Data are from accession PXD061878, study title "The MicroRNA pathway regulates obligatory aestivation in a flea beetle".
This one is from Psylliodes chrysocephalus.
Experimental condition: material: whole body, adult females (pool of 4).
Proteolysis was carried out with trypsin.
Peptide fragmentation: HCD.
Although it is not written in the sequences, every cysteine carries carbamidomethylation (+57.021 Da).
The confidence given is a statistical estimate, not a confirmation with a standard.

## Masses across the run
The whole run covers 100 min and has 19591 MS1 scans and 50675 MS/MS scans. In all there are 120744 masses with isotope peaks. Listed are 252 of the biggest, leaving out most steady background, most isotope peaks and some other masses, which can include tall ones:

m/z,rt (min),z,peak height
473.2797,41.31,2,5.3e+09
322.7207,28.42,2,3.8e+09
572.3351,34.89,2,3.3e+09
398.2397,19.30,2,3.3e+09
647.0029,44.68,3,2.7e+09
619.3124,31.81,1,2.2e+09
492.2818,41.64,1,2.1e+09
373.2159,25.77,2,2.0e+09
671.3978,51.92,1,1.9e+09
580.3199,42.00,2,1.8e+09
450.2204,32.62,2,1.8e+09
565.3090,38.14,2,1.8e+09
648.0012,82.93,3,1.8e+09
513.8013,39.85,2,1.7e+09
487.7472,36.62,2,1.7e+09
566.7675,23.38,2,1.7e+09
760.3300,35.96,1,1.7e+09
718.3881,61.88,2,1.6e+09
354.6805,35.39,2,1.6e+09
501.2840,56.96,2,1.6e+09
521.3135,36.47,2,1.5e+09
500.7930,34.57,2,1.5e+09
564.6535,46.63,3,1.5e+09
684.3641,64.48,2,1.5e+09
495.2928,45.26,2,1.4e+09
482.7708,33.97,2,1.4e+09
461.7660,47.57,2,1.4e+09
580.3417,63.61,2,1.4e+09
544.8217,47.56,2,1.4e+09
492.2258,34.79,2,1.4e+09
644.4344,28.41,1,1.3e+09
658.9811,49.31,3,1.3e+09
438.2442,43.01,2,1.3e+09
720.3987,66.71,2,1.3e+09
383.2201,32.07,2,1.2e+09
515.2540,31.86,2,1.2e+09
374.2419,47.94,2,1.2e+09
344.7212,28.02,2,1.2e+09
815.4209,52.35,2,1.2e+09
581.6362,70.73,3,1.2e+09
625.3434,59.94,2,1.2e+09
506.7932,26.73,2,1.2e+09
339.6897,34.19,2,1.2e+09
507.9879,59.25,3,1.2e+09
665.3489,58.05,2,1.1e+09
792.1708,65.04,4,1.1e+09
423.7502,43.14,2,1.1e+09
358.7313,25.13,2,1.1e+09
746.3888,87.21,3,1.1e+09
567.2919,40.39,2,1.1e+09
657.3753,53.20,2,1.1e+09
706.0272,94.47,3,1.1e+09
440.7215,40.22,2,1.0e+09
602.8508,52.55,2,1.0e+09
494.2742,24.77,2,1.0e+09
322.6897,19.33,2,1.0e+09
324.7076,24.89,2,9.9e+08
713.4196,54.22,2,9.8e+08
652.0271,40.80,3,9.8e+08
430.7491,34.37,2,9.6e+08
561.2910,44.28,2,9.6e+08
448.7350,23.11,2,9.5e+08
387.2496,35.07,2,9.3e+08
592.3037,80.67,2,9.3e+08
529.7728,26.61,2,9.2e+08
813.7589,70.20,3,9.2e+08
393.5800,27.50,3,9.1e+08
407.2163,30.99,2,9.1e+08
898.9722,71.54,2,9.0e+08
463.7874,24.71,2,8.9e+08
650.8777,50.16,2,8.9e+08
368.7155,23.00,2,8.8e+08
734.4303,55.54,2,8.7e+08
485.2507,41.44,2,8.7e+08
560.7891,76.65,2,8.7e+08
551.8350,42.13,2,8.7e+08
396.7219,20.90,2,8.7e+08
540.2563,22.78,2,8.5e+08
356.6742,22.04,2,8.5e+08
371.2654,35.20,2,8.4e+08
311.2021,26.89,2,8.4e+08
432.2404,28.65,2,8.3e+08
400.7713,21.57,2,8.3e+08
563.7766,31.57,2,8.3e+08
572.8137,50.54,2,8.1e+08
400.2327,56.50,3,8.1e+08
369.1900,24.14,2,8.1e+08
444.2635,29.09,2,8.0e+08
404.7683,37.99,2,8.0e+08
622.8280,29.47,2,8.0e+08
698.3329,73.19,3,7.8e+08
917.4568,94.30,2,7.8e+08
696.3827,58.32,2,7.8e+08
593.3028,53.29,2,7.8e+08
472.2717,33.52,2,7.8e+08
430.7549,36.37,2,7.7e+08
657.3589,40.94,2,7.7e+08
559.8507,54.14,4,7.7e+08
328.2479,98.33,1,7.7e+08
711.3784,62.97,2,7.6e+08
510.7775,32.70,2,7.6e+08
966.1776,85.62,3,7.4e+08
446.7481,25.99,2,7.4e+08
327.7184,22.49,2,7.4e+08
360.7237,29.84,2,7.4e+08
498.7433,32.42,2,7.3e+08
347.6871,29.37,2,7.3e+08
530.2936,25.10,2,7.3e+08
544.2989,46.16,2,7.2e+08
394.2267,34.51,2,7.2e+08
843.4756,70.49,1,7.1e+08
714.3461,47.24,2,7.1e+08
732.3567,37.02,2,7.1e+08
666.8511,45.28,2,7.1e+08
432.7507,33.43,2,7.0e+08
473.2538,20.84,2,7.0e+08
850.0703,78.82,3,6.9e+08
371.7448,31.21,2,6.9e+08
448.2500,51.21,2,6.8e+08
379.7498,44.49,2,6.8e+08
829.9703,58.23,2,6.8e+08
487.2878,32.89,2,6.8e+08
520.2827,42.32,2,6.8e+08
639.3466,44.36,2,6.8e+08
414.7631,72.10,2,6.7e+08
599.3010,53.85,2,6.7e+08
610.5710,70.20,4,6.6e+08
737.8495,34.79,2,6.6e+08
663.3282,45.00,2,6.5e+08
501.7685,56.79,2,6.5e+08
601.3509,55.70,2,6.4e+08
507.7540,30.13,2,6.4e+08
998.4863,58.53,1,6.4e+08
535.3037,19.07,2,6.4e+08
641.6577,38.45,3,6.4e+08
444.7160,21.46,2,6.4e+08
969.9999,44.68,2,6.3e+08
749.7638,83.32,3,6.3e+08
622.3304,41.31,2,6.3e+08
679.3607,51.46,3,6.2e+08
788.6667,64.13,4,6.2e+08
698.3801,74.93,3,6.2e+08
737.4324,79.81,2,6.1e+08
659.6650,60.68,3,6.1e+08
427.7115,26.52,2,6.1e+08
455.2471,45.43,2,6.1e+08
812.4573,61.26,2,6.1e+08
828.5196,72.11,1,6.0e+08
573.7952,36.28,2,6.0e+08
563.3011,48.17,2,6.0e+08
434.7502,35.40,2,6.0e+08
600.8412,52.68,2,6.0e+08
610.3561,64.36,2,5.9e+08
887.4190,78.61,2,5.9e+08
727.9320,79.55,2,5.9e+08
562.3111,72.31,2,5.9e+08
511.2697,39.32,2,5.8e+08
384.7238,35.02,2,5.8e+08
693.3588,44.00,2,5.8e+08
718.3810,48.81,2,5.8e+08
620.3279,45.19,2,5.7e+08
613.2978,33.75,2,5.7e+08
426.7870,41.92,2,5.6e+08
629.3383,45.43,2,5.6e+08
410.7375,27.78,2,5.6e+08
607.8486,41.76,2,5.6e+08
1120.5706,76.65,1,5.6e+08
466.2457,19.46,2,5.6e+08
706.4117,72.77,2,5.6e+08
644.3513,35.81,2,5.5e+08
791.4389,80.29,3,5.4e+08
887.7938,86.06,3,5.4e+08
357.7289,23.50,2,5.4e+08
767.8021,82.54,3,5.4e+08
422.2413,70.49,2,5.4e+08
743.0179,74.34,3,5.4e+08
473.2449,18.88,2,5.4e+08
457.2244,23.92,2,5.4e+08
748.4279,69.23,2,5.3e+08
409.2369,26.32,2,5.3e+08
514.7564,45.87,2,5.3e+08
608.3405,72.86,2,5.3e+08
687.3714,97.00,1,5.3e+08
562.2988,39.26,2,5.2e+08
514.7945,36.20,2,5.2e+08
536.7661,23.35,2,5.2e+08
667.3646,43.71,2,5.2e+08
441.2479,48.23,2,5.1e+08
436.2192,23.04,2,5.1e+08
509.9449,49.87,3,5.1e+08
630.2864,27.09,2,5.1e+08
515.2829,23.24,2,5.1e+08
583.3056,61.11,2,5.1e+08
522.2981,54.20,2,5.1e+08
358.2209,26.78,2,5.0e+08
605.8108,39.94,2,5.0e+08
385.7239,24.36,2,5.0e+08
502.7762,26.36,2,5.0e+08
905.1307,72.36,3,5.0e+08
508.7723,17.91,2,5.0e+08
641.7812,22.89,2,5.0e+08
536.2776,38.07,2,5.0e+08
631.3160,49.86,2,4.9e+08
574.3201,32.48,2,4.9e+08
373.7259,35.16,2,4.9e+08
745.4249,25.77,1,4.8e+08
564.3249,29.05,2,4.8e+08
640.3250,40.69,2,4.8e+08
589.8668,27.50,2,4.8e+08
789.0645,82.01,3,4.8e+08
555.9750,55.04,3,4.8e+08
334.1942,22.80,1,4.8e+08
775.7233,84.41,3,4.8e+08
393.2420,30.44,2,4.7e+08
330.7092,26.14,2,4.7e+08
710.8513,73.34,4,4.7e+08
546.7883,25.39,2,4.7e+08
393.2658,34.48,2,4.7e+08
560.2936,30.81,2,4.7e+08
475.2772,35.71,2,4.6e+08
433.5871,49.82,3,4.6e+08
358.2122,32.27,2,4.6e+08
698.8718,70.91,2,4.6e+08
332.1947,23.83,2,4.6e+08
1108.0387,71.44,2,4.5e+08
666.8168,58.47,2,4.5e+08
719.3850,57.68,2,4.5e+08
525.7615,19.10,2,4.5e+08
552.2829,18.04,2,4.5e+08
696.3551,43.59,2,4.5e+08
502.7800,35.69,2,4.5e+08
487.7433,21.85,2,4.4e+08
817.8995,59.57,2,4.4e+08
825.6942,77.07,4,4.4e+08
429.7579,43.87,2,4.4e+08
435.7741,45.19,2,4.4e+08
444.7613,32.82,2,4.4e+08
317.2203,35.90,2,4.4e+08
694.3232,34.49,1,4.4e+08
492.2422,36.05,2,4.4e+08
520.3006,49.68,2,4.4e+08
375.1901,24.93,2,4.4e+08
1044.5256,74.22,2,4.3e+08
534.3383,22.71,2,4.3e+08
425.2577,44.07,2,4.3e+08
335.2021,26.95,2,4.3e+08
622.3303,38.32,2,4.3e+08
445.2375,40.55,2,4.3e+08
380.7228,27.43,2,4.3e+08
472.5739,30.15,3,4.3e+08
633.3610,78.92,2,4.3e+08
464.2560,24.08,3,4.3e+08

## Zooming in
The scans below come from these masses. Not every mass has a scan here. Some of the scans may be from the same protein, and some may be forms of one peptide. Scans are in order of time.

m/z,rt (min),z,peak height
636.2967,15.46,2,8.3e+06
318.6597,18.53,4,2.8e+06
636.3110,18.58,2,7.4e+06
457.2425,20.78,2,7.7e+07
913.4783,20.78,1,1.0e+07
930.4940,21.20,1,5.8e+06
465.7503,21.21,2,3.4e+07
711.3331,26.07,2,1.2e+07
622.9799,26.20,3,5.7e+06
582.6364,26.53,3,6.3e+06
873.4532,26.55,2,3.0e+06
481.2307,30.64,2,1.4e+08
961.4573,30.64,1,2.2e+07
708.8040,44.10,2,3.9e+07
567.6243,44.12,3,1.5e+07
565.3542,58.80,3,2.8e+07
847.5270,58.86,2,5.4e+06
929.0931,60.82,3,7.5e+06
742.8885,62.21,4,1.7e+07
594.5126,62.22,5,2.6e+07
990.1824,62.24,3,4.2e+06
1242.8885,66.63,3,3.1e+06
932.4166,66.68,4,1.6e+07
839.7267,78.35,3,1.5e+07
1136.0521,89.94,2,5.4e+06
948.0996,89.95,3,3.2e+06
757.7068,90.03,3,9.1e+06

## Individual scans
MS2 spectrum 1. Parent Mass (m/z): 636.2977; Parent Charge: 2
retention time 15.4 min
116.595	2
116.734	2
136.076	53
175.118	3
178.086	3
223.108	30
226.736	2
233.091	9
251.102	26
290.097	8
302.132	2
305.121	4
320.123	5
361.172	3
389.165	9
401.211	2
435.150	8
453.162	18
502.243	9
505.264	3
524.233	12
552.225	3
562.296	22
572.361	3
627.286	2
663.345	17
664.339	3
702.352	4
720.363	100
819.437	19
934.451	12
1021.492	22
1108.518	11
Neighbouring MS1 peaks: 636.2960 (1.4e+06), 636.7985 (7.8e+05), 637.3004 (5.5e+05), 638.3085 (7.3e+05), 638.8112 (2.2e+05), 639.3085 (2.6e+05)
Identified fragments: 720.363 y8 | 136.076 Y immonium | 223.108 a2 | 251.102 b2 | 562.296 y6 | 1021.492 y11 | 819.437 y9 | 453.162 b4 | 663.345 y7 | 934.451 y10 | 524.233 a5 | 1108.518 y12 | 389.165 internal SSDV | 233.091 b2-H2O | 502.243 y11-H2O^2+ | 435.150 b4-H2O | 290.097 internal SSD | 320.123 b3-H2O | 702.352 y8-H2O | 552.225 b5 | 175.118 y1 | 505.264 y5 | 627.286 p-H2O^2+ | 401.211 y4-NH3 | 302.132 internal SDV
Suggested sequence: YSSDVGTGSATAR
Certainty: 0.99
From: Glycoside hydrolase family protein 48 (PSYICH_LOCUS4914, A0A9P0CRY6)

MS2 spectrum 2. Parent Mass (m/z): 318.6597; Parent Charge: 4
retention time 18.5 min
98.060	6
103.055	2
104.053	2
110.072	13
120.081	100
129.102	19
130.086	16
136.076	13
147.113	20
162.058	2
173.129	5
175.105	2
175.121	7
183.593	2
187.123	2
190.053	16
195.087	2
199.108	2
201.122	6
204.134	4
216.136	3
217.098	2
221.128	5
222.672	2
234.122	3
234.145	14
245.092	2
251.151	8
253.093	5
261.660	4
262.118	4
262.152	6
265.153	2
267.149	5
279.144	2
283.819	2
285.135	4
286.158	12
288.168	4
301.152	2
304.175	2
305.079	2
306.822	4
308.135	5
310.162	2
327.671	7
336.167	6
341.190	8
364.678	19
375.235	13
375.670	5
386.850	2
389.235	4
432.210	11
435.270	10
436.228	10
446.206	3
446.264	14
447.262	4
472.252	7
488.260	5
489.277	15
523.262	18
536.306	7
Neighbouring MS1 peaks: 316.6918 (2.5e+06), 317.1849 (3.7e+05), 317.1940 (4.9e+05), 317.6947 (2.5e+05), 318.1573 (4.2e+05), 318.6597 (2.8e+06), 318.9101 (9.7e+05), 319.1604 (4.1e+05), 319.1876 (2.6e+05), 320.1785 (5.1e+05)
Identified fragments: 120.081 F immonium | 147.113 y1 | 364.678 b7^2+ | 129.102 y1-H2O | 130.086 y1-NH3 | 234.145 y2 | 136.076 Y immonium | 110.072 H immonium | 251.151 b2 | 336.167 b6^2+ | 253.093 internal HD | 446.206 b8^2+ | 216.136 y2-H2O | 386.850 y10^3+ | 195.087 internal HG | 183.593 b3^2+ | 301.152 y5^2+
Suggested sequence: IHDPAHGYFSK
Certainty: 0.99
From: Glycoside hydrolase family protein 48 (PSYICH_LOCUS4914, A0A9P0CRY6)

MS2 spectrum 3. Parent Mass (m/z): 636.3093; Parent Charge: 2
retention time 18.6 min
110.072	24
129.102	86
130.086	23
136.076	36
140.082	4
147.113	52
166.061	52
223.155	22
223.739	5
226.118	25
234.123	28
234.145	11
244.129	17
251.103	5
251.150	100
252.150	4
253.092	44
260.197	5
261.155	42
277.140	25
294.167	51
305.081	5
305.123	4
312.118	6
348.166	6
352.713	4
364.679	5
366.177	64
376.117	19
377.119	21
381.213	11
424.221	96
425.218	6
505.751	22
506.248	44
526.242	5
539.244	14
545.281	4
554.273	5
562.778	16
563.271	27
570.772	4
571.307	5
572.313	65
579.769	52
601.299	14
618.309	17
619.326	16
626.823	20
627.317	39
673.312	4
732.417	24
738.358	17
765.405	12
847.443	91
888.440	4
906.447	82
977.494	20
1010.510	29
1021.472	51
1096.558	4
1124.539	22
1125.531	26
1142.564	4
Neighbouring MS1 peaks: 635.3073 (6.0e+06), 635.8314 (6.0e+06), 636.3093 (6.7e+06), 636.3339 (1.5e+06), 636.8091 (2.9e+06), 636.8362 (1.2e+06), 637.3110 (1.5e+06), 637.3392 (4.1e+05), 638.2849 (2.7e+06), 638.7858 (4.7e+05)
Same neutral mass as scan 2, in a different charge state and at about the same time. The peaks in common include scan 2's b2, b7^2+, y1 and y2.
Identified fragments: 251.150 b2 | 129.102 y1-H2O | 906.447 y8 | 366.177 b3 | 147.113 y1 | 579.769 y10^2+ | 1021.472 y9 | 136.076 Y immonium | 110.072 H immonium | 130.086 y1-NH3 | 223.155 a2 | 738.358 y6 | 601.299 y5 | 381.213 y3 | 234.145 y2 | 348.166 b3-H2O | 364.679 b7^2+ | 526.242 internal PAHGY | 888.440 y8-H2O | 673.312 internal PAHGYF
Suggested sequence: IHDPAHGYFSK
Certainty: 0.99
From: Glycoside hydrolase family protein 48 (PSYICH_LOCUS4914, A0A9P0CRY6)
Further peaks fit a co-eluting peptide: HRPDLIDYNK, charge 2, m/z 635.83; its peaks: 261.155 y2 | 294.167 b2 | 424.221 y3 | 506.248 b4 | 539.244 y4 | 732.417 b6 | 847.443 b7 | 977.494 y8 | 1010.510 b8

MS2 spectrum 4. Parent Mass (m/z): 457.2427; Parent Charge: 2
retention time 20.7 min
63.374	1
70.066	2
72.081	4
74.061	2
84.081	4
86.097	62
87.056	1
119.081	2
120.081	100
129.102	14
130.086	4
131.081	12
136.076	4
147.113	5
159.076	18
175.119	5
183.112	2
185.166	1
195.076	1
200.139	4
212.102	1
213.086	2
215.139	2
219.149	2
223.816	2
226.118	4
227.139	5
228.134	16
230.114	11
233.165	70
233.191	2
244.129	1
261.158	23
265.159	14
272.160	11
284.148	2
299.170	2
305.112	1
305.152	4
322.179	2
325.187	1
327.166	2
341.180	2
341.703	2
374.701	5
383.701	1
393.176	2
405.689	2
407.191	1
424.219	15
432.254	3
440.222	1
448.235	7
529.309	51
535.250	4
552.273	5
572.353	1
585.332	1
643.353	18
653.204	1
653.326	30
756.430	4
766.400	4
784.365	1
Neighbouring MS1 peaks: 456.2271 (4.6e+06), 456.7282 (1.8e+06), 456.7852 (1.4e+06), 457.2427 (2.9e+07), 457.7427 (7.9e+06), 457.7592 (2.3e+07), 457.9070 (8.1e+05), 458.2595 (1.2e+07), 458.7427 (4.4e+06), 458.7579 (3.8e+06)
Identified fragments: 120.081 F immonium | 233.165 a2 | 86.097 L/I immonium | 653.326 b5 | 261.158 b2 | 424.219 y3 | 129.102 y1-H2O | 230.114 internal TQ | 448.235 p-H2O^2+ | 374.701 y6-H2O^2+ | 147.113 y1 | 552.273 y4 | 766.400 y6 | 535.250 y4-NH3 | 84.081 K-NH3 immonium | 136.076 Y immonium | 130.086 y1-NH3 | 393.176 internal TQY | 327.166 y5^2+ | 74.061 T immonium | 215.139 internal LT | 212.102 internal TQ-H2O | 87.056 N immonium | 244.129 y2-NH3 | 407.191 y3-NH3 | 383.701 y6^2+
Suggested sequence: FLTQYNK
Certainty: 0.99
From: Glycoside hydrolase family protein 48 (PSYICH_LOCUS4914, A0A9P0CRY6)
Further peaks fit a co-eluting peptide: SALNPSGIR, charge 2, m/z 457.76; its peaks: 159.076 b2 | 175.119 y1 | 272.160 b3 | 432.254 y4 | 529.309 y5 | 643.353 y6 | 756.430 y7

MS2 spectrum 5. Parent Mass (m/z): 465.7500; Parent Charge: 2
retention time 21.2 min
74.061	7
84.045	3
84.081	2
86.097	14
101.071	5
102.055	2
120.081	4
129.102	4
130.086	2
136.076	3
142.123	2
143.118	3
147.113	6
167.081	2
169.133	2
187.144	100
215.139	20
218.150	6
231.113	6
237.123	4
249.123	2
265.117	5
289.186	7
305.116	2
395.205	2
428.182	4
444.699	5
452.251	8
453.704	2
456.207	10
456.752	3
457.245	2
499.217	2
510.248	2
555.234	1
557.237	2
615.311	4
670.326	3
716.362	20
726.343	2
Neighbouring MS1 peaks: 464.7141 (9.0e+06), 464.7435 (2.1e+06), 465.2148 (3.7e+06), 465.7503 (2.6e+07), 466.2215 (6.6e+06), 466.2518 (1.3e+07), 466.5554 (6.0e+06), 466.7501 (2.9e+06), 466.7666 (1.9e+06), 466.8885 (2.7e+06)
Identified fragments: 187.144 a2 | 716.362 y6 | 215.139 b2 | 86.097 L/I immonium | 452.251 y4 | 289.186 y3 | 74.061 a1 | 218.150 y2 | 147.113 y1 | 265.117 internal TY | 428.182 internal TYY | 615.311 y5 | 129.102 y1-H2O | 237.123 internal TY-CO | 136.076 Y immonium | 499.217 internal TYYA | 84.081 K-NH3 immonium | 130.086 y1-NH3
Suggested sequence: TLTYYAAK
Certainty: 0.99
From: Glycoside hydrolase family protein 48 (PSYICH_LOCUS4914, A0A9P0CRY6)

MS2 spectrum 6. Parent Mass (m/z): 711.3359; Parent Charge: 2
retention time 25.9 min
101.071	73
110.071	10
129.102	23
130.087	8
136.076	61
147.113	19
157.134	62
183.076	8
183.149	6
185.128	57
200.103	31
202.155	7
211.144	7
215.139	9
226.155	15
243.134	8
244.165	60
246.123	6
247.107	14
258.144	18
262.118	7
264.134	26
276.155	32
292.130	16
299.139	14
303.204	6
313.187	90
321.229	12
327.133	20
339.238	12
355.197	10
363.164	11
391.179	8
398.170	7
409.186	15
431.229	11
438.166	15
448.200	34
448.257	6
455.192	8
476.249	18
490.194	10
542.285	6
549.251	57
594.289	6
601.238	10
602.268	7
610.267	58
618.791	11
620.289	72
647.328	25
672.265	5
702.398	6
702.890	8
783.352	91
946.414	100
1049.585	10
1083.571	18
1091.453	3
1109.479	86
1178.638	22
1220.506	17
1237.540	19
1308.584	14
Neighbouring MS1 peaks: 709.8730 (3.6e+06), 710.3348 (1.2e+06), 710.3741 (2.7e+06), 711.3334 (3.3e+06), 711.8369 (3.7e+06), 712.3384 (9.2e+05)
Identified fragments: 946.414 y8 | 783.352 y7 | 313.187 b3 | 1109.479 y9 | 101.071 Q immonium | 620.289 y6 | 157.134 a2 | 136.076 Y immonium | 610.267 y10-H2O^2+ | 549.251 y5 | 185.128 b2 | 448.200 y4 | 276.155 y2 | 200.103 internal AQ | 264.134 internal QY-CO | 129.102 y1-H2O | 327.133 internal YY | 1237.540 y10 | 147.113 y1 | 258.144 y2-H2O | 476.249 b4 | 1220.506 y10-NH3 | 292.130 internal QY | 299.139 internal YY-CO | 1308.584 y11 | 363.164 internal AQY | 490.194 internal YYY | 130.087 y1-NH3 | 455.192 internal QYY | 391.179 y3 | 398.170 internal YYA | 448.257 a4
Suggested sequence: LAQYYYATGDEK
Certainty: 0.99
From: Glycoside hydrolase family protein 48 (PSYICH_LOCUS4914, A0A9P0CRY6)

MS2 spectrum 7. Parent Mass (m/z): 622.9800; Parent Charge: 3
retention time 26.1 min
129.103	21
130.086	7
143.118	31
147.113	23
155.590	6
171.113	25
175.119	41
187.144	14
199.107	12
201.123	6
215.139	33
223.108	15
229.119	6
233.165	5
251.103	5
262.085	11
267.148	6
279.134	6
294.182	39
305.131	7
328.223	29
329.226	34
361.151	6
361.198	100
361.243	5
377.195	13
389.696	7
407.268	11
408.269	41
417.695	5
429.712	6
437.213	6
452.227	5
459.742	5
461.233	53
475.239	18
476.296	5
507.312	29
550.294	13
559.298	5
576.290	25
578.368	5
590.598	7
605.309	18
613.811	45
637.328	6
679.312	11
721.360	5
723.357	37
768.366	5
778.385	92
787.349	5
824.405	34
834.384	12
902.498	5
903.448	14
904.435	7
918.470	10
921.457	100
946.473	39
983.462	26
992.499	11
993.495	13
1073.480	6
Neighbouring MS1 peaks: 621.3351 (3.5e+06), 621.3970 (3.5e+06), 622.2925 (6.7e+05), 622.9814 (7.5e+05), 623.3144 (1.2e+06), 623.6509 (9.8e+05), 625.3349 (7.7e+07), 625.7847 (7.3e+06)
Identified fragments: 921.457 y7 | 778.385 b8 | 461.233 y7^2+ | 175.119 y1 | 946.473 b10 | 723.357 y5 | 824.405 y6 | 576.290 y4 | 171.113 internal PT-CO | 475.239 y3 | 903.448 y7-H2O | 550.294 b5 | 993.495 y8 M+1 | 199.107 internal PT | 992.499 y8 | 389.696 b8^2+ | 904.435 y7-NH3 | 229.119 b2 | 437.213 b4 | 201.123 a2 | 429.712 b9-NH3^2+ | 721.360 b7 | 452.227 y7-H2O^2+
Suggested sequence: VEAHLNGGPAPTFTYHR
Certainty: 0.99
From: Glycoside hydrolase family protein 48 (PSYICH_LOCUS4914, A0A9P0CRY6)

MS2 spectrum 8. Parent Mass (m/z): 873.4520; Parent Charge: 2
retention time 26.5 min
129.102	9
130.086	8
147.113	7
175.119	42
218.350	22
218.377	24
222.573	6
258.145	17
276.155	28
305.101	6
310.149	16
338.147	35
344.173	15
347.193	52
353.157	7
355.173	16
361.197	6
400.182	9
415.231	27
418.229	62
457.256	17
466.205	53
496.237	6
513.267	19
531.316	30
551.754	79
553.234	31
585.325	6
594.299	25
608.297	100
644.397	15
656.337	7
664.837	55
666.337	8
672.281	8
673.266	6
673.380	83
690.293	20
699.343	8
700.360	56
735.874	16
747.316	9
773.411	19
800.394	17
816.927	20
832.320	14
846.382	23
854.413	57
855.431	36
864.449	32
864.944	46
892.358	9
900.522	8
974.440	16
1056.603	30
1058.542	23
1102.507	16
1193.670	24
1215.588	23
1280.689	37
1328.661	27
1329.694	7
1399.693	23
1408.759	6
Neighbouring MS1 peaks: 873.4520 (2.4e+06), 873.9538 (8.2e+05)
Identified fragments: 608.297 b11^2+ | 551.754 b10^2+ | 418.229 y4 | 700.360 b13^2+ | 664.837 b12^2+ | 466.205 b4 | 347.193 y3 | 864.944 p-NH3^2+ | 1280.689 y12 | 338.147 b3 | 864.449 p-H2O^2+ | 553.234 b5 | 1056.603 y10 | 531.316 y5 | 276.155 y2 | 1328.661 b12 | 1193.670 y11 | 1215.588 b11 | 846.382 b8 | 1399.693 b13 | 816.927 y15^2+ | 690.293 b6 | 773.411 y14^2+ | 258.145 y2-H2O | 800.394 b15^2+ | 1102.507 b10 | 735.874 b14^2+ | 310.149 a3 | 974.440 b9 | 644.397 y6 | 747.316 b7 | 129.102 y1-H2O | 130.086 y1-NH3 | 672.281 b6-H2O | 900.522 y8 | 353.157 internal SHQ | 147.113 y1 | 673.266 b6-NH3 | 1408.759 y13
Suggested sequence: [+42.0106]-ASHQSHGVQQLLAAEK
Certainty: 0.99
From: V-type proton ATPase subunit G (PSYICH_LOCUS2577, A0A9P0CMW5)

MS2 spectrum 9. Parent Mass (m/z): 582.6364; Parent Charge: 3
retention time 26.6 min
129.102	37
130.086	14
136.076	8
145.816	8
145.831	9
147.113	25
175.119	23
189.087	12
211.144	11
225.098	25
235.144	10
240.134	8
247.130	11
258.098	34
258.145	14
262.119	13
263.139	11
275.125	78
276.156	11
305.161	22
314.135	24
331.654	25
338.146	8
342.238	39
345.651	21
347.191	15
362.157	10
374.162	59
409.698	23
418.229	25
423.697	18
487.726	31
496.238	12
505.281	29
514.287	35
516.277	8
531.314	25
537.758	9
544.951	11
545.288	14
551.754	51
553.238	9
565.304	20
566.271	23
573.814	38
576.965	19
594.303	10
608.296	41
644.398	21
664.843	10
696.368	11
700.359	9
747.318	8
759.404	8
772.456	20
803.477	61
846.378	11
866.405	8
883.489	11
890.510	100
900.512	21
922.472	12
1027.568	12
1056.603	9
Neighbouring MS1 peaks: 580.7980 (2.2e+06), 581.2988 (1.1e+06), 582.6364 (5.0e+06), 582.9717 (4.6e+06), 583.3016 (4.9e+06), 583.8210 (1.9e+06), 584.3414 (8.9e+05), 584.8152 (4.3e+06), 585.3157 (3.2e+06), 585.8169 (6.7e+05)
The same neutral mass as scan 8, at another charge and at about the same time. Recurring here: that scan's y1, y2, y3, y4, y5, y6, y8 and y10.
Identified fragments: 374.162 b7^2+ | 551.754 b10^2+ | 608.296 b11^2+ | 129.102 y1-H2O | 514.287 y5-NH3 | 487.726 b9^2+ | 418.229 y4 | 531.314 y5 | 147.113 y1 | 225.098 internal SH | 900.512 y8 | 644.398 y6 | 345.651 b6^2+ | 772.456 y7 | 576.965 p-NH3^3+ | 423.697 b8^2+ | 347.191 y3 | 545.288 y15^3+ M+1 | 258.145 y2-H2O | 130.086 y1-NH3 | 276.156 y2 | 846.378 b8 | 883.489 y8-NH3 | 544.951 y15^3+ | 696.368 y13-NH3^2+ | 664.843 b12^2+ | 1056.603 y10 | 553.238 b5 | 700.359 b13^2+ | 747.318 b7 | 338.146 b3
Suggested sequence: [+42.0106]-ASHQSHGVQQLLAAEK
Certainty: 0.99
From: V-type proton ATPase subunit G (PSYICH_LOCUS2577, A0A9P0CMW5)

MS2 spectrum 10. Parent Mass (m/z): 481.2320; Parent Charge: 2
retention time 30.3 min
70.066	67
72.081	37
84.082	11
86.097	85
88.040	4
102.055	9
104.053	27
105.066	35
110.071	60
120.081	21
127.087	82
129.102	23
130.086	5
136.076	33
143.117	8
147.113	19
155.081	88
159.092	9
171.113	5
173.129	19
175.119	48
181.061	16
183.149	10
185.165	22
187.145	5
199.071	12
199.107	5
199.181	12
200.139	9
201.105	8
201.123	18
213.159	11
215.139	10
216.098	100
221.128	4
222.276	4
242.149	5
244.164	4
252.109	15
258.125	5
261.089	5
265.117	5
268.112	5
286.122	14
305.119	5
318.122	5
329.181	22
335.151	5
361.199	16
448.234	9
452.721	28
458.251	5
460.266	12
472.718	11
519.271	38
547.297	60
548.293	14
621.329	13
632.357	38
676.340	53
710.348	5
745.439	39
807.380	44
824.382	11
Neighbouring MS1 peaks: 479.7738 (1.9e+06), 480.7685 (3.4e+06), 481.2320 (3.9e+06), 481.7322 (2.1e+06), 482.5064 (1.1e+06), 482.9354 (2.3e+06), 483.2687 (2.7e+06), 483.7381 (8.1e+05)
Identified fragments: 155.081 b2 | 127.087 a2 | 70.066 P immonium | 547.297 y4 | 676.340 y5 | 175.119 y1 | 807.380 y6 | 72.081 V immonium | 452.721 y7^2+ | 104.053 M immonium | 361.199 y2 | 286.122 b3 | 460.266 y3 | 472.718 p-NH3^2+ | 159.092 W immonium | 102.055 E immonium | 258.125 a3 | 268.112 b3-H2O | 261.089 internal ME
Suggested sequence: GPMESVWR
Certainty: 0.99
From: Glycoside hydrolase family protein 48 (PSYICH_LOCUS4914, A0A9P0CRY6)

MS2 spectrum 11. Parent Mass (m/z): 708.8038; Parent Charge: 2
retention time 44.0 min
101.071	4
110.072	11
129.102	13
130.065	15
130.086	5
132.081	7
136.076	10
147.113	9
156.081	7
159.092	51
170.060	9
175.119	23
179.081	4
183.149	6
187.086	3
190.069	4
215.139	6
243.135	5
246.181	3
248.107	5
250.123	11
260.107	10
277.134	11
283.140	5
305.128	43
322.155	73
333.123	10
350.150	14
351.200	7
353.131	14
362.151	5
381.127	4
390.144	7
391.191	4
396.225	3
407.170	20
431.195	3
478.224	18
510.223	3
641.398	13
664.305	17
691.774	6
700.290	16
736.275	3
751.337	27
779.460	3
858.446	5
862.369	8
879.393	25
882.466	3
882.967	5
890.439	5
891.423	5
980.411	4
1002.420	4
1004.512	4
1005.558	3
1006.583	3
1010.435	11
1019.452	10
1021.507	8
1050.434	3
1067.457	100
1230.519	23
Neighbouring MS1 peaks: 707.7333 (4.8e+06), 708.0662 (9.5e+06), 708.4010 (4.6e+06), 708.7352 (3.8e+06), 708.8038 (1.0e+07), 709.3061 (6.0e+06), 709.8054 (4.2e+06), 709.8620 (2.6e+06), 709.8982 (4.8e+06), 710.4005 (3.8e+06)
Identified fragments: 1067.457 y9 | 322.155 a2 | 159.092 W immonium | 751.337 y6 | 879.393 y7 | 175.119 y1 | 1230.519 y10 | 407.170 b3 | 478.224 y4 | 664.305 y5 | 700.290 p-NH3^2+ | 350.150 b2 | 1010.435 y8 | 260.107 internal MQ | 136.076 Y immonium | 862.369 y7-NH3 | 391.191 y3 | 101.071 Q immonium | 1050.434 y9-NH3 | 736.275 b6-NH3 | 431.195 y7-H2O^2+
Suggested sequence: WYGMQSWSTDR
Certainty: 0.99
From: Glycoside hydrolase family protein 48 (PSYICH_LOCUS4914, A0A9P0CRY6)

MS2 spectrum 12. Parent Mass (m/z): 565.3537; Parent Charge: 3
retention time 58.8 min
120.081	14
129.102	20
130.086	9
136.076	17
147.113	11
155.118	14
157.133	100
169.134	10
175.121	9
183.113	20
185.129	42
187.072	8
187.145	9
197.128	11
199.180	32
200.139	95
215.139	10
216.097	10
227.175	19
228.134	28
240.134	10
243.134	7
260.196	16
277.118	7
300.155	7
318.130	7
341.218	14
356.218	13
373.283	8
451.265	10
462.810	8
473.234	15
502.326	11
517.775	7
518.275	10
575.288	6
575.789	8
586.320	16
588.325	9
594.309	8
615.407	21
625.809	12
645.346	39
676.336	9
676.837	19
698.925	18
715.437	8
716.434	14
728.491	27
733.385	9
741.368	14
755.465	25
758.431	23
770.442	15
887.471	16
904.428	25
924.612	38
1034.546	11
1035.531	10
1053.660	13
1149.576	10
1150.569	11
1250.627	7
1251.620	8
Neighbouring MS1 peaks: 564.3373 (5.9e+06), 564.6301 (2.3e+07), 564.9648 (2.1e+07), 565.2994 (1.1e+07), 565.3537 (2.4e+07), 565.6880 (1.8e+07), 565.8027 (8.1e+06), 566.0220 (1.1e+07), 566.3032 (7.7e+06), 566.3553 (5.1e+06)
Identified fragments: 157.133 a2 | 185.129 b2 | 924.612 y8 | 728.491 y6 | 755.465 y13^2+ | 615.407 y5 | 129.102 y1-H2O | 698.925 y12^2+ | 260.196 y2 | 473.234 internal SQKE | 770.442 b7 | 356.218 internal ILE | 1053.660 y9 | 147.113 y1 | 502.326 y4 | 130.086 y1-NH3 | 187.145 y3^2+ | 373.283 y3 | 462.810 y8^2+
Suggested sequence: AIISQKEPVILEILK
Certainty: 0.99
From: V-type proton ATPase subunit G (PSYICH_LOCUS2577, A0A9P0CMW5)
Further peaks fit a co-eluting peptide: NLLTTDFEIGHYIR, charge 3, m/z 564.63; its peaks: 228.134 b2 | 341.218 b3 | 451.265 y3 | 588.325 y4 | 645.346 y5 | 758.431 y6 | 887.471 y7 | 1034.546 y8 | 1149.576 y9

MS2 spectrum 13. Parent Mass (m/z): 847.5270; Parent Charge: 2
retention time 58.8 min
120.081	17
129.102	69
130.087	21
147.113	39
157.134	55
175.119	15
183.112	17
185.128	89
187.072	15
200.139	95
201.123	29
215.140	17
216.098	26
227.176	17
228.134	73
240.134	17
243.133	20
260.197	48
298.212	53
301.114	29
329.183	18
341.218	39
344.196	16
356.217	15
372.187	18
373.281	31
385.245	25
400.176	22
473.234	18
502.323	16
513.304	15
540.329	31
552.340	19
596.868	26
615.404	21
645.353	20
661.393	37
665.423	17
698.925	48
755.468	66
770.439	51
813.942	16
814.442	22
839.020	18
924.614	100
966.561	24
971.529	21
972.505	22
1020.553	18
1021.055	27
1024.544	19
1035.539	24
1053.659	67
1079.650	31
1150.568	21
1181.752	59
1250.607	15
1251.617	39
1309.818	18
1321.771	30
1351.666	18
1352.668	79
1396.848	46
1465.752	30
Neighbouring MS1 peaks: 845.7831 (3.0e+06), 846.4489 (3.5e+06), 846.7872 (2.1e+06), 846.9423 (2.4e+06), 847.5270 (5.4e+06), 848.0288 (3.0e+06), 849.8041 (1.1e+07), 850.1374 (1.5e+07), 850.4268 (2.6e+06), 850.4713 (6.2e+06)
The same neutral mass as scan 12, in a different charge state and at about the same time. The peaks in common include that scan's y2, y3, y4, y5, y8, y9, y12^2+ and y13^2+.
Identified fragments: 924.614 y8 | 185.128 b2 | 129.102 y1-H2O | 1053.659 y9 | 755.468 y13^2+ | 1181.752 y10 | 157.134 a2 | 298.212 b3 | 770.439 b7 | 260.197 y2 | 698.925 y12^2+ | 1396.848 y12 | 147.113 y1 | 661.393 b12^2+ | 540.329 b10^2+ | 1079.650 b10 | 373.281 y3 | 1321.771 b12 | 201.123 internal IS | 216.098 internal SQ | 596.868 b11^2+ | 385.245 b4 | 966.561 b9 | 130.087 y1-NH3 | 615.404 y5 | 243.133 internal LE | 552.340 internal PVILE | 839.020 p-NH3^2+ | 1309.818 y11 | 329.183 internal ISQ | 473.234 internal SQKE | 215.140 internal LE-CO | 183.112 internal IS-H2O | 665.423 internal PVILEI | 227.176 internal II | 502.323 y4 | 344.196 internal SQK | 513.304 b5 | 356.217 internal ILE
Suggested sequence: AIISQKEPVILEILK
Certainty: 0.99
From: V-type proton ATPase subunit G (PSYICH_LOCUS2577, A0A9P0CMW5)

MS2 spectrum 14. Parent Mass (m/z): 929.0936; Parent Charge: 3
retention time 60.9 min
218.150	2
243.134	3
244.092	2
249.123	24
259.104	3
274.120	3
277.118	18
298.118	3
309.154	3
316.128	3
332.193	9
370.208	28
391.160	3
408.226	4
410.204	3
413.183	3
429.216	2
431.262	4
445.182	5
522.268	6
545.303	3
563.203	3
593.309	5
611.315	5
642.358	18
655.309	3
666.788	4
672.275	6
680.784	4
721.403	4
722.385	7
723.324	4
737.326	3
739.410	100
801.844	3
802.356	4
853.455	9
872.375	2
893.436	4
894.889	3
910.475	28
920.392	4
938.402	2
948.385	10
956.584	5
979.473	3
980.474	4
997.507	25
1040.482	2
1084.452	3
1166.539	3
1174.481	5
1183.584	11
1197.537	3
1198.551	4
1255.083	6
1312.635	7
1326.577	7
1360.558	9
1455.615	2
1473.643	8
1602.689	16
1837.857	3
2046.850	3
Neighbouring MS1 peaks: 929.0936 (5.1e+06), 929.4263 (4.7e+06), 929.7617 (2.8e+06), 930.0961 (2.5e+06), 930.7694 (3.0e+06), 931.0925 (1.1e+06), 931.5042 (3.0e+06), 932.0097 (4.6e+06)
Identified fragments: 739.410 y7 | 370.208 y7^2+ | 910.475 y9 | 997.507 y10 | 249.123 a2 | 642.358 y6 | 277.118 b2 | 1602.689 b13 | 1183.584 y11 | 948.385 b8 | 332.193 y3 | 853.455 y8 | 1360.558 b11 | 1473.643 b12 | 722.385 y7-NH3 | 1312.635 y12 | 672.275 b11-NH3^2+ | 522.268 internal PPNVN | 1255.083 y22^2+ | 1174.481 b10 | 445.182 internal WSGN | 593.309 internal PPNVNA | 408.226 internal PPNV | 920.392 a8 | 980.474 y10-NH3 | 680.784 b11^2+ | 431.262 y4 | 259.104 b2-H2O | 655.309 internal PEWIE | 801.844 b13^2+ | 413.183 internal PEW | 298.118 internal EW-H2O | 274.120 internal WS | 737.326 b12^2+ | 309.154 internal NPP | 894.889 b14^2+ | 243.134 internal IE | 545.303 y5 | 2046.850 b17 | 391.160 b3 | 316.128 internal EW | 938.402 b15^2+ | 218.150 y2 | 244.092 internal EN | 429.216 internal EWI
Suggested sequence: FENGDFTHPEWIEWSGNPPNVNAK
Certainty: 0.99
From: Glycoside hydrolase family protein 48 (PSYICH_LOCUS4914, A0A9P0CRY6)

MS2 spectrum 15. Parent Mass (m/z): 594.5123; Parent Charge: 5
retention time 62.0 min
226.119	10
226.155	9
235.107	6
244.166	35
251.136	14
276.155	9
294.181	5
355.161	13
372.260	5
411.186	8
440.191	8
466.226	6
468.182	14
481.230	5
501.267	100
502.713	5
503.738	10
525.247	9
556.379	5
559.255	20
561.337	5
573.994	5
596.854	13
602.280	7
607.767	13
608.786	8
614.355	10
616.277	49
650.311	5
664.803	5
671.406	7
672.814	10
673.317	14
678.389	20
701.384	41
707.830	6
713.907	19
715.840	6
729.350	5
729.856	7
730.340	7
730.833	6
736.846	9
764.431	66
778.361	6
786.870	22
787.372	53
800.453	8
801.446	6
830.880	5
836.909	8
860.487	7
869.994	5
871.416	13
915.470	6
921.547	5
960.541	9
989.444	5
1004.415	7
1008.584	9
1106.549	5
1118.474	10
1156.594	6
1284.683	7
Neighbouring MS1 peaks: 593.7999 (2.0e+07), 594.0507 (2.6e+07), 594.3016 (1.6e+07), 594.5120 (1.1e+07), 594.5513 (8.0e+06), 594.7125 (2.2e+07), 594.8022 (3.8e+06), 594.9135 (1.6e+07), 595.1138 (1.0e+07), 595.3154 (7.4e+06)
Identified fragments: 764.431 y14^2+ | 616.277 b12^2+ | 244.166 y2 | 559.255 b11^2+ | 678.389 y12^2+ | 713.907 y13^2+ | 596.854 y11^2+ | 607.767 b12-NH3^2+ | 1008.584 y9 | 226.155 y2-H2O | 671.406 y6 | 860.487 y16-H2O^2+ | 372.260 y3 | 561.337 y10^2+ | 989.444 b10 | 664.803 b13^2+ | 556.379 y5 | 921.547 y8
Suggested sequence: IGDGAAHFGYQNPLTAYALSHIDALKPK
Certainty: 0.99
From: Glycoside hydrolase family protein 48 (PSYICH_LOCUS4914, A0A9P0CRY6)
Further peaks fit a co-eluting peptide: TGDGHPFKDFLELDVSLPQEK, charge 4, m/z 593.80; its peaks: 276.155 y2 | 468.182 b5 | 501.267 y4 | 701.384 y6 | 800.453 y7

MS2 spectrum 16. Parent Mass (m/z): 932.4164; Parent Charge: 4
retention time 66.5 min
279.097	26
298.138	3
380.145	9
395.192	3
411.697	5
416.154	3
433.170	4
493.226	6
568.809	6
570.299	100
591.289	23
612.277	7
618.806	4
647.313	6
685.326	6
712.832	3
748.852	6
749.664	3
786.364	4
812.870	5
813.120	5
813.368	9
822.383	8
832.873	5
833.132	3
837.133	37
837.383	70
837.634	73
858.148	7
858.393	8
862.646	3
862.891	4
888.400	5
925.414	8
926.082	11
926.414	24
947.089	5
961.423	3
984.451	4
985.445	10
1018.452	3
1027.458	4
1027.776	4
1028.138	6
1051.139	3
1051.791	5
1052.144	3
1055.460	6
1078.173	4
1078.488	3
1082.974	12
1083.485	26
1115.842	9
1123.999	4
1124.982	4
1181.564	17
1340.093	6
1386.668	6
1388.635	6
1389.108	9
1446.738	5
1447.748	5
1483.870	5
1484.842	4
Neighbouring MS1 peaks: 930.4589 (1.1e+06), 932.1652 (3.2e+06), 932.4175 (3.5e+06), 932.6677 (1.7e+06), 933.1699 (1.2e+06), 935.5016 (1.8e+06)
Identified fragments: 570.299 y5 | 837.634 y28^4+ M+2 | 837.383 y28^4+ M+1 | 837.133 y28^4+ | 1083.485 y27^3+ | 279.097 b2 | 591.289 y10^2+ | 1181.564 y10 | 985.445 y8 | 1115.842 y28^3+ | 380.145 b3 | 822.383 y7 | 612.277 internal PVYHD | 1055.460 y17^2+ | 685.326 y6 | 493.226 y8^2+ | 748.852 y12^2+ | 411.697 y7^2+ | 1123.999 y18^2+ | 1027.458 y25^3+ | 984.451 y24^3+ | 298.138 internal PAE | 416.154 internal YHD | 749.664 y18^3+ | 395.192 internal PPAE | 1051.139 y26^3+ | 961.423 y15^2+
Suggested sequence: YDTPPAELTQNTFHGMFYDWEPVYHDPPSNR with an M+2 precursor
Certainty: 0.80
Other contenders: YDTPPAELTQN[+0.9840]TFHGMFYDWEPVYHDPPSNR with an M+1 precursor [0.15]
Either deamidation, or the instrument picked a heavier isotope.
From: Glycoside hydrolase family protein 48 (PSYICH_LOCUS4914, A0A9P0CRY6)

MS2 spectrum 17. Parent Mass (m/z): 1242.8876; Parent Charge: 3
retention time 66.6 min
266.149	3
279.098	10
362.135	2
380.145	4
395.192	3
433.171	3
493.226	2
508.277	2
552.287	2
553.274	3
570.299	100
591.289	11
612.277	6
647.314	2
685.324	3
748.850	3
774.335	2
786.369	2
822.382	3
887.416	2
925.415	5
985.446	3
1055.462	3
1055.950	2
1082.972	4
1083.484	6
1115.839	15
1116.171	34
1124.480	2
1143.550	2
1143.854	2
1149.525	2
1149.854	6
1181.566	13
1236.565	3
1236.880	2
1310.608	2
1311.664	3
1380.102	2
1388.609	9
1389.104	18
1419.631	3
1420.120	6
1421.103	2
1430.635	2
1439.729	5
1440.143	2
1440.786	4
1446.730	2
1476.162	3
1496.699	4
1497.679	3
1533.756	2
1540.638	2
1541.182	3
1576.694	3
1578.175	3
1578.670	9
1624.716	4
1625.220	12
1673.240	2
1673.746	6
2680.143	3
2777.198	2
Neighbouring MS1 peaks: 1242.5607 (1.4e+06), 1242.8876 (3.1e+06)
Identified fragments: 570.299 y5 | 1116.171 y28^3+ M+1 | 1115.839 y28^3+ | 1181.566 y10 | 1625.220 y27^2+ M+1 | 591.289 y10^2+ | 279.098 b2 | 1578.670 b26^2+ M+1 | 1673.746 y28^2+ M+1 | 1149.854 y29^3+ M+1 | 612.277 internal PVYHD | 380.145 b3 | 1624.716 y27^2+ | 1496.699 y12 | 395.192 internal PPAE | 1578.175 b26^2+ | 685.324 y6 | 985.446 y8 | 748.850 y12^2+ | 553.274 y5-NH3 | 1419.631 y23^2+ | 822.382 y7 | 266.149 internal PPA | 1476.162 y24^2+ | 1055.462 y17^2+ | 362.135 b3-H2O | 1310.608 y11 | 1149.525 y29^3+ | 774.335 b7 | 1673.240 y28^2+ | 887.416 b8 | 493.226 y8^2+ | 508.277 internal PPAEL | 552.287 y5-H2O
Suggested sequence: YDTPPAELTQNTFHGMFYDWEPVYHDPPSNR with an M+2 precursor
Certainty: 0.55
Other contenders: YDTPPAELTQN[+0.9840]TFHGMFYDWEPVYHDPPSNR with an M+1 precursor [0.25]; YDTPPAELTQ[+0.9840]NTFHGMFYDWEPVYHDPPSNR with an M+1 precursor [0.10]
Either deamidation, or the instrument picked a heavier isotope.
From: Glycoside hydrolase family protein 48 (PSYICH_LOCUS4914, A0A9P0CRY6)

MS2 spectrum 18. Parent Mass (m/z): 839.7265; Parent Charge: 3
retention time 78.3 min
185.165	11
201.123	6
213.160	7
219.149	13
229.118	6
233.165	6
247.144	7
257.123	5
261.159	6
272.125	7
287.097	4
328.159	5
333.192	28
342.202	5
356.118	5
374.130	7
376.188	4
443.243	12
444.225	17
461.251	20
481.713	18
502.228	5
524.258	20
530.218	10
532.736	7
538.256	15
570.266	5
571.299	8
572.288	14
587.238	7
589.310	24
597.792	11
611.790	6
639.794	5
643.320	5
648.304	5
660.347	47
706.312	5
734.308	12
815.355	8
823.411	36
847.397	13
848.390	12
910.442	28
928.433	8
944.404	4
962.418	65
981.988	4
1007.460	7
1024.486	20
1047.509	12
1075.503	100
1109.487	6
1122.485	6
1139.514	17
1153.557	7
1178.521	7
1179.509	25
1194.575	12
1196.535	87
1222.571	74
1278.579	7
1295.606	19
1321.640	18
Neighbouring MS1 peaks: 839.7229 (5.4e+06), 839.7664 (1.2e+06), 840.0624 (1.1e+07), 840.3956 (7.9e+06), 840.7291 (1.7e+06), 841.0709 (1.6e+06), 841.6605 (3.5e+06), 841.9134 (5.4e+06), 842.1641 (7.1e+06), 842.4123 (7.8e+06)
Identified fragments: 1075.503 b10 | 1196.535 y10 | 1222.571 b11 | 962.418 b9 | 660.347 y5 | 823.411 y6 | 910.442 y7 | 333.192 y2 | 1179.509 y10-NH3 | 589.310 y4 | 1024.486 y8 | 461.251 y3 | 1295.606 y11 | 1321.640 b12 | 481.713 b9^2+ | 1139.514 y9 | 444.225 y3-NH3 | 538.256 b10^2+ | 572.288 y4-NH3 | 219.149 internal FV-CO | 847.397 b8 | 1047.509 a10 | 443.243 y3-H2O | 734.308 b7 | 1194.575 a11 | 530.218 b5 | 571.299 y4-H2O | 247.144 internal FV | 587.238 b6 | 272.125 internal VGD | 374.130 internal GDNS | 1007.460 y8-NH3 | 1278.579 y11-NH3 | 1178.521 y10-H2O | 261.159 internal FL | 201.123 internal LD-CO | 611.790 b11^2+ | 229.118 internal LD | 1122.485 y9-NH3 | 233.165 internal FL-CO | 342.202 internal LDL | 648.304 y11^2+ | 328.159 internal AQQ | 639.794 y11-NH3^2+ | 643.320 y5-NH3 | 257.123 internal QQ | 570.266 y9^2+ | 706.312 a7 | 376.188 internal FLD | 944.404 b9-H2O | 287.097 internal GDN
Suggested sequence: FGGMHGFLDLFVGDNSYAQQWK
Certainty: 0.99
From: Glycoside hydrolase family protein 48 (PSYICH_LOCUS4914, A0A9P0CRY6)

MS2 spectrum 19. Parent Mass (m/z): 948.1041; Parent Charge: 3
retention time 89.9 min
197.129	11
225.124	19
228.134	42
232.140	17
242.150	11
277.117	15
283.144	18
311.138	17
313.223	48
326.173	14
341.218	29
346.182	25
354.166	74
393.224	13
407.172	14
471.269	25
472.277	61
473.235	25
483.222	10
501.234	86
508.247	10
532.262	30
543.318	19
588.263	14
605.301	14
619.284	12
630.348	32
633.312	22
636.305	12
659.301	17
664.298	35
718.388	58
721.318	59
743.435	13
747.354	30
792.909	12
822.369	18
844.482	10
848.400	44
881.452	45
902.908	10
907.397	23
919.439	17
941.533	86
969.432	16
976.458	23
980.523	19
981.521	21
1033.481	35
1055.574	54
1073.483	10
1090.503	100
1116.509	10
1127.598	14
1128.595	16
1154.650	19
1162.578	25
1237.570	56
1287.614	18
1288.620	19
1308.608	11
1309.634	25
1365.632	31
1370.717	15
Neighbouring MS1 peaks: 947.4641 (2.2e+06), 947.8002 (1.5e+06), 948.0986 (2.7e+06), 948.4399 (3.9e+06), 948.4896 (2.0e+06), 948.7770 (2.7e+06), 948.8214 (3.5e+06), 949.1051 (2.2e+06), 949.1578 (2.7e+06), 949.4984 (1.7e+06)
Identified fragments: 1090.503 y11 | 501.234 b4 | 354.166 b3 | 721.318 b6 | 1237.570 y12 | 848.400 y7 | 1033.481 y10 | 664.298 b5 | 1365.632 y14 | 532.262 y4 | 747.354 y6 | 346.182 y3 | 907.397 b7 | 976.458 y9 | 633.312 y5 | 225.124 b2 | 919.439 y8 | 232.140 y2 | 277.117 internal EF | 407.172 internal YGW | 326.173 a3 | 619.284 y12^2+ | 636.305 a5 | 197.129 a2 | 1308.608 y13 | 242.150 internal LQ | 1073.483 y11-NH3 | 483.222 b4-H2O | 902.908 y18-H2O^2+
Suggested sequence: [-17.0265]-QLEFYGWLQSNQGAFGGGATNTWNGR
Certainty: 0.99
From: Glycoside hydrolase family protein 48 (PSYICH_LOCUS4914, A0A9P0CRY6)
Further peaks fit a co-eluting peptide: YFLGNLASGGAAGATSLCFVYPLDFAR, charge 3, m/z 946.80; its peaks: 311.138 b2 | 393.224 y3 | 718.388 y6 | 881.452 y7 | 980.523 y8 | 1287.614 y10

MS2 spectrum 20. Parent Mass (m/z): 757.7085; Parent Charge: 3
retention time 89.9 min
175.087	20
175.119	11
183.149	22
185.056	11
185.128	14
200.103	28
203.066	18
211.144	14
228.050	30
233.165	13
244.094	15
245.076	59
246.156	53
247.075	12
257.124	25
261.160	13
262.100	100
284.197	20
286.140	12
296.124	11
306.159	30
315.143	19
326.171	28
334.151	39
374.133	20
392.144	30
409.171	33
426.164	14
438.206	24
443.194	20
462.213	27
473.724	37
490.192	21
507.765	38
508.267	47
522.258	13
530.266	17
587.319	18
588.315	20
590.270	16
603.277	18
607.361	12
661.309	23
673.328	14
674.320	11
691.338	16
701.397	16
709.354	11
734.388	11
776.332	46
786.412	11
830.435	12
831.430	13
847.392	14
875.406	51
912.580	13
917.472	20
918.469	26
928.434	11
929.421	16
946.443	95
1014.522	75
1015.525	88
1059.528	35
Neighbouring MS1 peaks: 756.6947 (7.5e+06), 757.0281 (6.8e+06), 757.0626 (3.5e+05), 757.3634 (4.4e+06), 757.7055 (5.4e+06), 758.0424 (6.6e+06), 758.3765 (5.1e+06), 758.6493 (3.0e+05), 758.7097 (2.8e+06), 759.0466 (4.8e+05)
Identified fragments: 262.100 y2 | 946.443 b8 | 245.076 y2-NH3 | 875.406 b7 | 776.332 b6 | 334.151 b2 | 1059.528 b9 | 409.171 y3 | 306.159 a2 | 392.144 y3-NH3 | 462.213 b3 | 257.124 internal AQG | 661.309 b5 | 284.197 internal VAI | 929.421 b8-NH3 | 590.270 b4 | 244.094 y2-H2O | 522.258 y4 | 286.140 internal ADV | 928.434 b8-H2O
Suggested sequence: FWQQADVAIAQGTYGLLFNE
Certainty: 0.99
From: Glycoside hydrolase family protein 48 (PSYICH_LOCUS4914, A0A9P0CRY6)

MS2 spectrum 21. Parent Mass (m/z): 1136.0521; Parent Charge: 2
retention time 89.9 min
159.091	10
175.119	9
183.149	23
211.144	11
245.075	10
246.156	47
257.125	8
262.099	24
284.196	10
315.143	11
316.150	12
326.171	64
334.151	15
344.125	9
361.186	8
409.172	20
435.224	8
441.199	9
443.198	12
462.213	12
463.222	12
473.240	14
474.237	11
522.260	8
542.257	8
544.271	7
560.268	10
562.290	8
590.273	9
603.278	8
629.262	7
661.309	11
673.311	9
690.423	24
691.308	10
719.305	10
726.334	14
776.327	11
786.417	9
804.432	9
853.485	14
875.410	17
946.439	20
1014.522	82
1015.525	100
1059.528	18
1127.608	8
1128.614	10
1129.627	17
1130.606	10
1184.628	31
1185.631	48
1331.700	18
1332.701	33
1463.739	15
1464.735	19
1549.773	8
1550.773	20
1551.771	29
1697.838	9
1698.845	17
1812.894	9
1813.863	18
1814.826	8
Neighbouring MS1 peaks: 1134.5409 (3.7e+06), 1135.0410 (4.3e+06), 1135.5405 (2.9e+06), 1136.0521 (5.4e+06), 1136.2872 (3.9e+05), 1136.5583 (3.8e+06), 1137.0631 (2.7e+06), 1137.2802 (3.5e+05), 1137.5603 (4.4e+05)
Same neutral mass as scan 20, at another charge and at about the same time. Shared peaks include scan 20's b5, b6, b7, b8, b9, y2, y3 and y4.
Identified fragments: 262.099 y2 | 409.172 y3 | 946.439 b8 | 1059.528 b9 | 875.410 b7 | 334.151 b2 | 462.213 b3 | 316.150 b2-H2O | 661.309 b5 | 776.327 b6 | 245.075 y2-NH3 | 159.091 W immonium | 590.273 b4 | 522.260 y4
Suggested sequence: FWQQADVAIAQGTYGLLFNE
Certainty: 0.90
From: Glycoside hydrolase family protein 48 (PSYICH_LOCUS4914, A0A9P0CRY6)

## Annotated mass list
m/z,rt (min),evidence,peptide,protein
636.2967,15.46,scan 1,YSSDVGTGSATAR,Glycoside hydrolase family protein 48 (A0A9P0CRY6)
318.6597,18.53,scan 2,IHDPAHGYFSK,Glycoside hydrolase family protein 48 (A0A9P0CRY6)
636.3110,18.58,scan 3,IHDPAHGYFSK,Glycoside hydrolase family protein 48 (A0A9P0CRY6)
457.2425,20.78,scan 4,FLTQYNK,Glycoside hydrolase family protein 48 (A0A9P0CRY6)
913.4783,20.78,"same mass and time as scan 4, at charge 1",FLTQYNK,Glycoside hydrolase family protein 48 (A0A9P0CRY6)
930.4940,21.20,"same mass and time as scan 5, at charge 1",TLTYYAAK,Glycoside hydrolase family protein 48 (A0A9P0CRY6)
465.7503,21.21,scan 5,TLTYYAAK,Glycoside hydrolase family protein 48 (A0A9P0CRY6)
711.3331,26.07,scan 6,LAQYYYATGDEK,Glycoside hydrolase family protein 48 (A0A9P0CRY6)
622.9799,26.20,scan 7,VEAHLNGGPAPTFTYHR,Glycoside hydrolase family protein 48 (A0A9P0CRY6)
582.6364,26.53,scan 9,[+42.0106]-ASHQSHGVQQLLAAEK,V-type proton ATPase subunit G (A0A9P0CMW5)
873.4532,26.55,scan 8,[+42.0106]-ASHQSHGVQQLLAAEK,V-type proton ATPase subunit G (A0A9P0CMW5)
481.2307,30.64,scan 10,GPMESVWR,Glycoside hydrolase family protein 48 (A0A9P0CRY6)
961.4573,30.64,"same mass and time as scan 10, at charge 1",GPMESVWR,Glycoside hydrolase family protein 48 (A0A9P0CRY6)
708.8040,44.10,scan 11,WYGMQSWSTDR,Glycoside hydrolase family protein 48 (A0A9P0CRY6)
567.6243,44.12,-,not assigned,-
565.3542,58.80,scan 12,AIISQKEPVILEILK,V-type proton ATPase subunit G (A0A9P0CMW5)
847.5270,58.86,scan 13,AIISQKEPVILEILK,V-type proton ATPase subunit G (A0A9P0CMW5)
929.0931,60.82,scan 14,FENGDFTHPEWIEWSGNPPNVNAK,Glycoside hydrolase family protein 48 (A0A9P0CRY6)
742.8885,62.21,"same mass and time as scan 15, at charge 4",IGDGAAHFGYQNPLTAYALSHIDALKPK,Glycoside hydrolase family protein 48 (A0A9P0CRY6)
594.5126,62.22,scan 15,IGDGAAHFGYQNPLTAYALSHIDALKPK,Glycoside hydrolase family protein 48 (A0A9P0CRY6)
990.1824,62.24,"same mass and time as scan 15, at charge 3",IGDGAAHFGYQNPLTAYALSHIDALKPK,Glycoside hydrolase family protein 48 (A0A9P0CRY6)
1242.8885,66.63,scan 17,YDTPPAELTQNTFHGMFYDWEPVYHDPPSNR with an M+2 precursor (uncertain),Glycoside hydrolase family protein 48 (A0A9P0CRY6)
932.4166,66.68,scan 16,YDTPPAELTQNTFHGMFYDWEPVYHDPPSNR with an M+2 precursor (uncertain),Glycoside hydrolase family protein 48 (A0A9P0CRY6)
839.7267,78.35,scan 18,FGGMHGFLDLFVGDNSYAQQWK,Glycoside hydrolase family protein 48 (A0A9P0CRY6)
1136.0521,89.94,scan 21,FWQQADVAIAQGTYGLLFNE,Glycoside hydrolase family protein 48 (A0A9P0CRY6)
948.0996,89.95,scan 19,[-17.0265]-QLEFYGWLQSNQGAFGGGATNTWNGR,Glycoside hydrolase family protein 48 (A0A9P0CRY6)
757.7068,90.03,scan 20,FWQQADVAIAQGTYGLLFNE,Glycoside hydrolase family protein 48 (A0A9P0CRY6)

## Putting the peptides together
- Scans 1, 2, 3, 4, 5, 6, 7, 10, 11, 14, 15, 16, 17, 18, 19, 20 and 21: 14 peptides of Glycoside hydrolase family protein 48 (PSYICH_LOCUS4914, A0A9P0CRY6). These scans cover residues 27-44, 202-209, 221-242, 339-366, 381-460, 478-501, 505-525 and 606-642 of its 642 residues.
- Scans 8, 9, 12 and 13: 2 peptides of V-type proton ATPase subunit G (PSYICH_LOCUS2577, A0A9P0CMW5). These scans cover residues 2-17 and 88-102 of its 117 residues.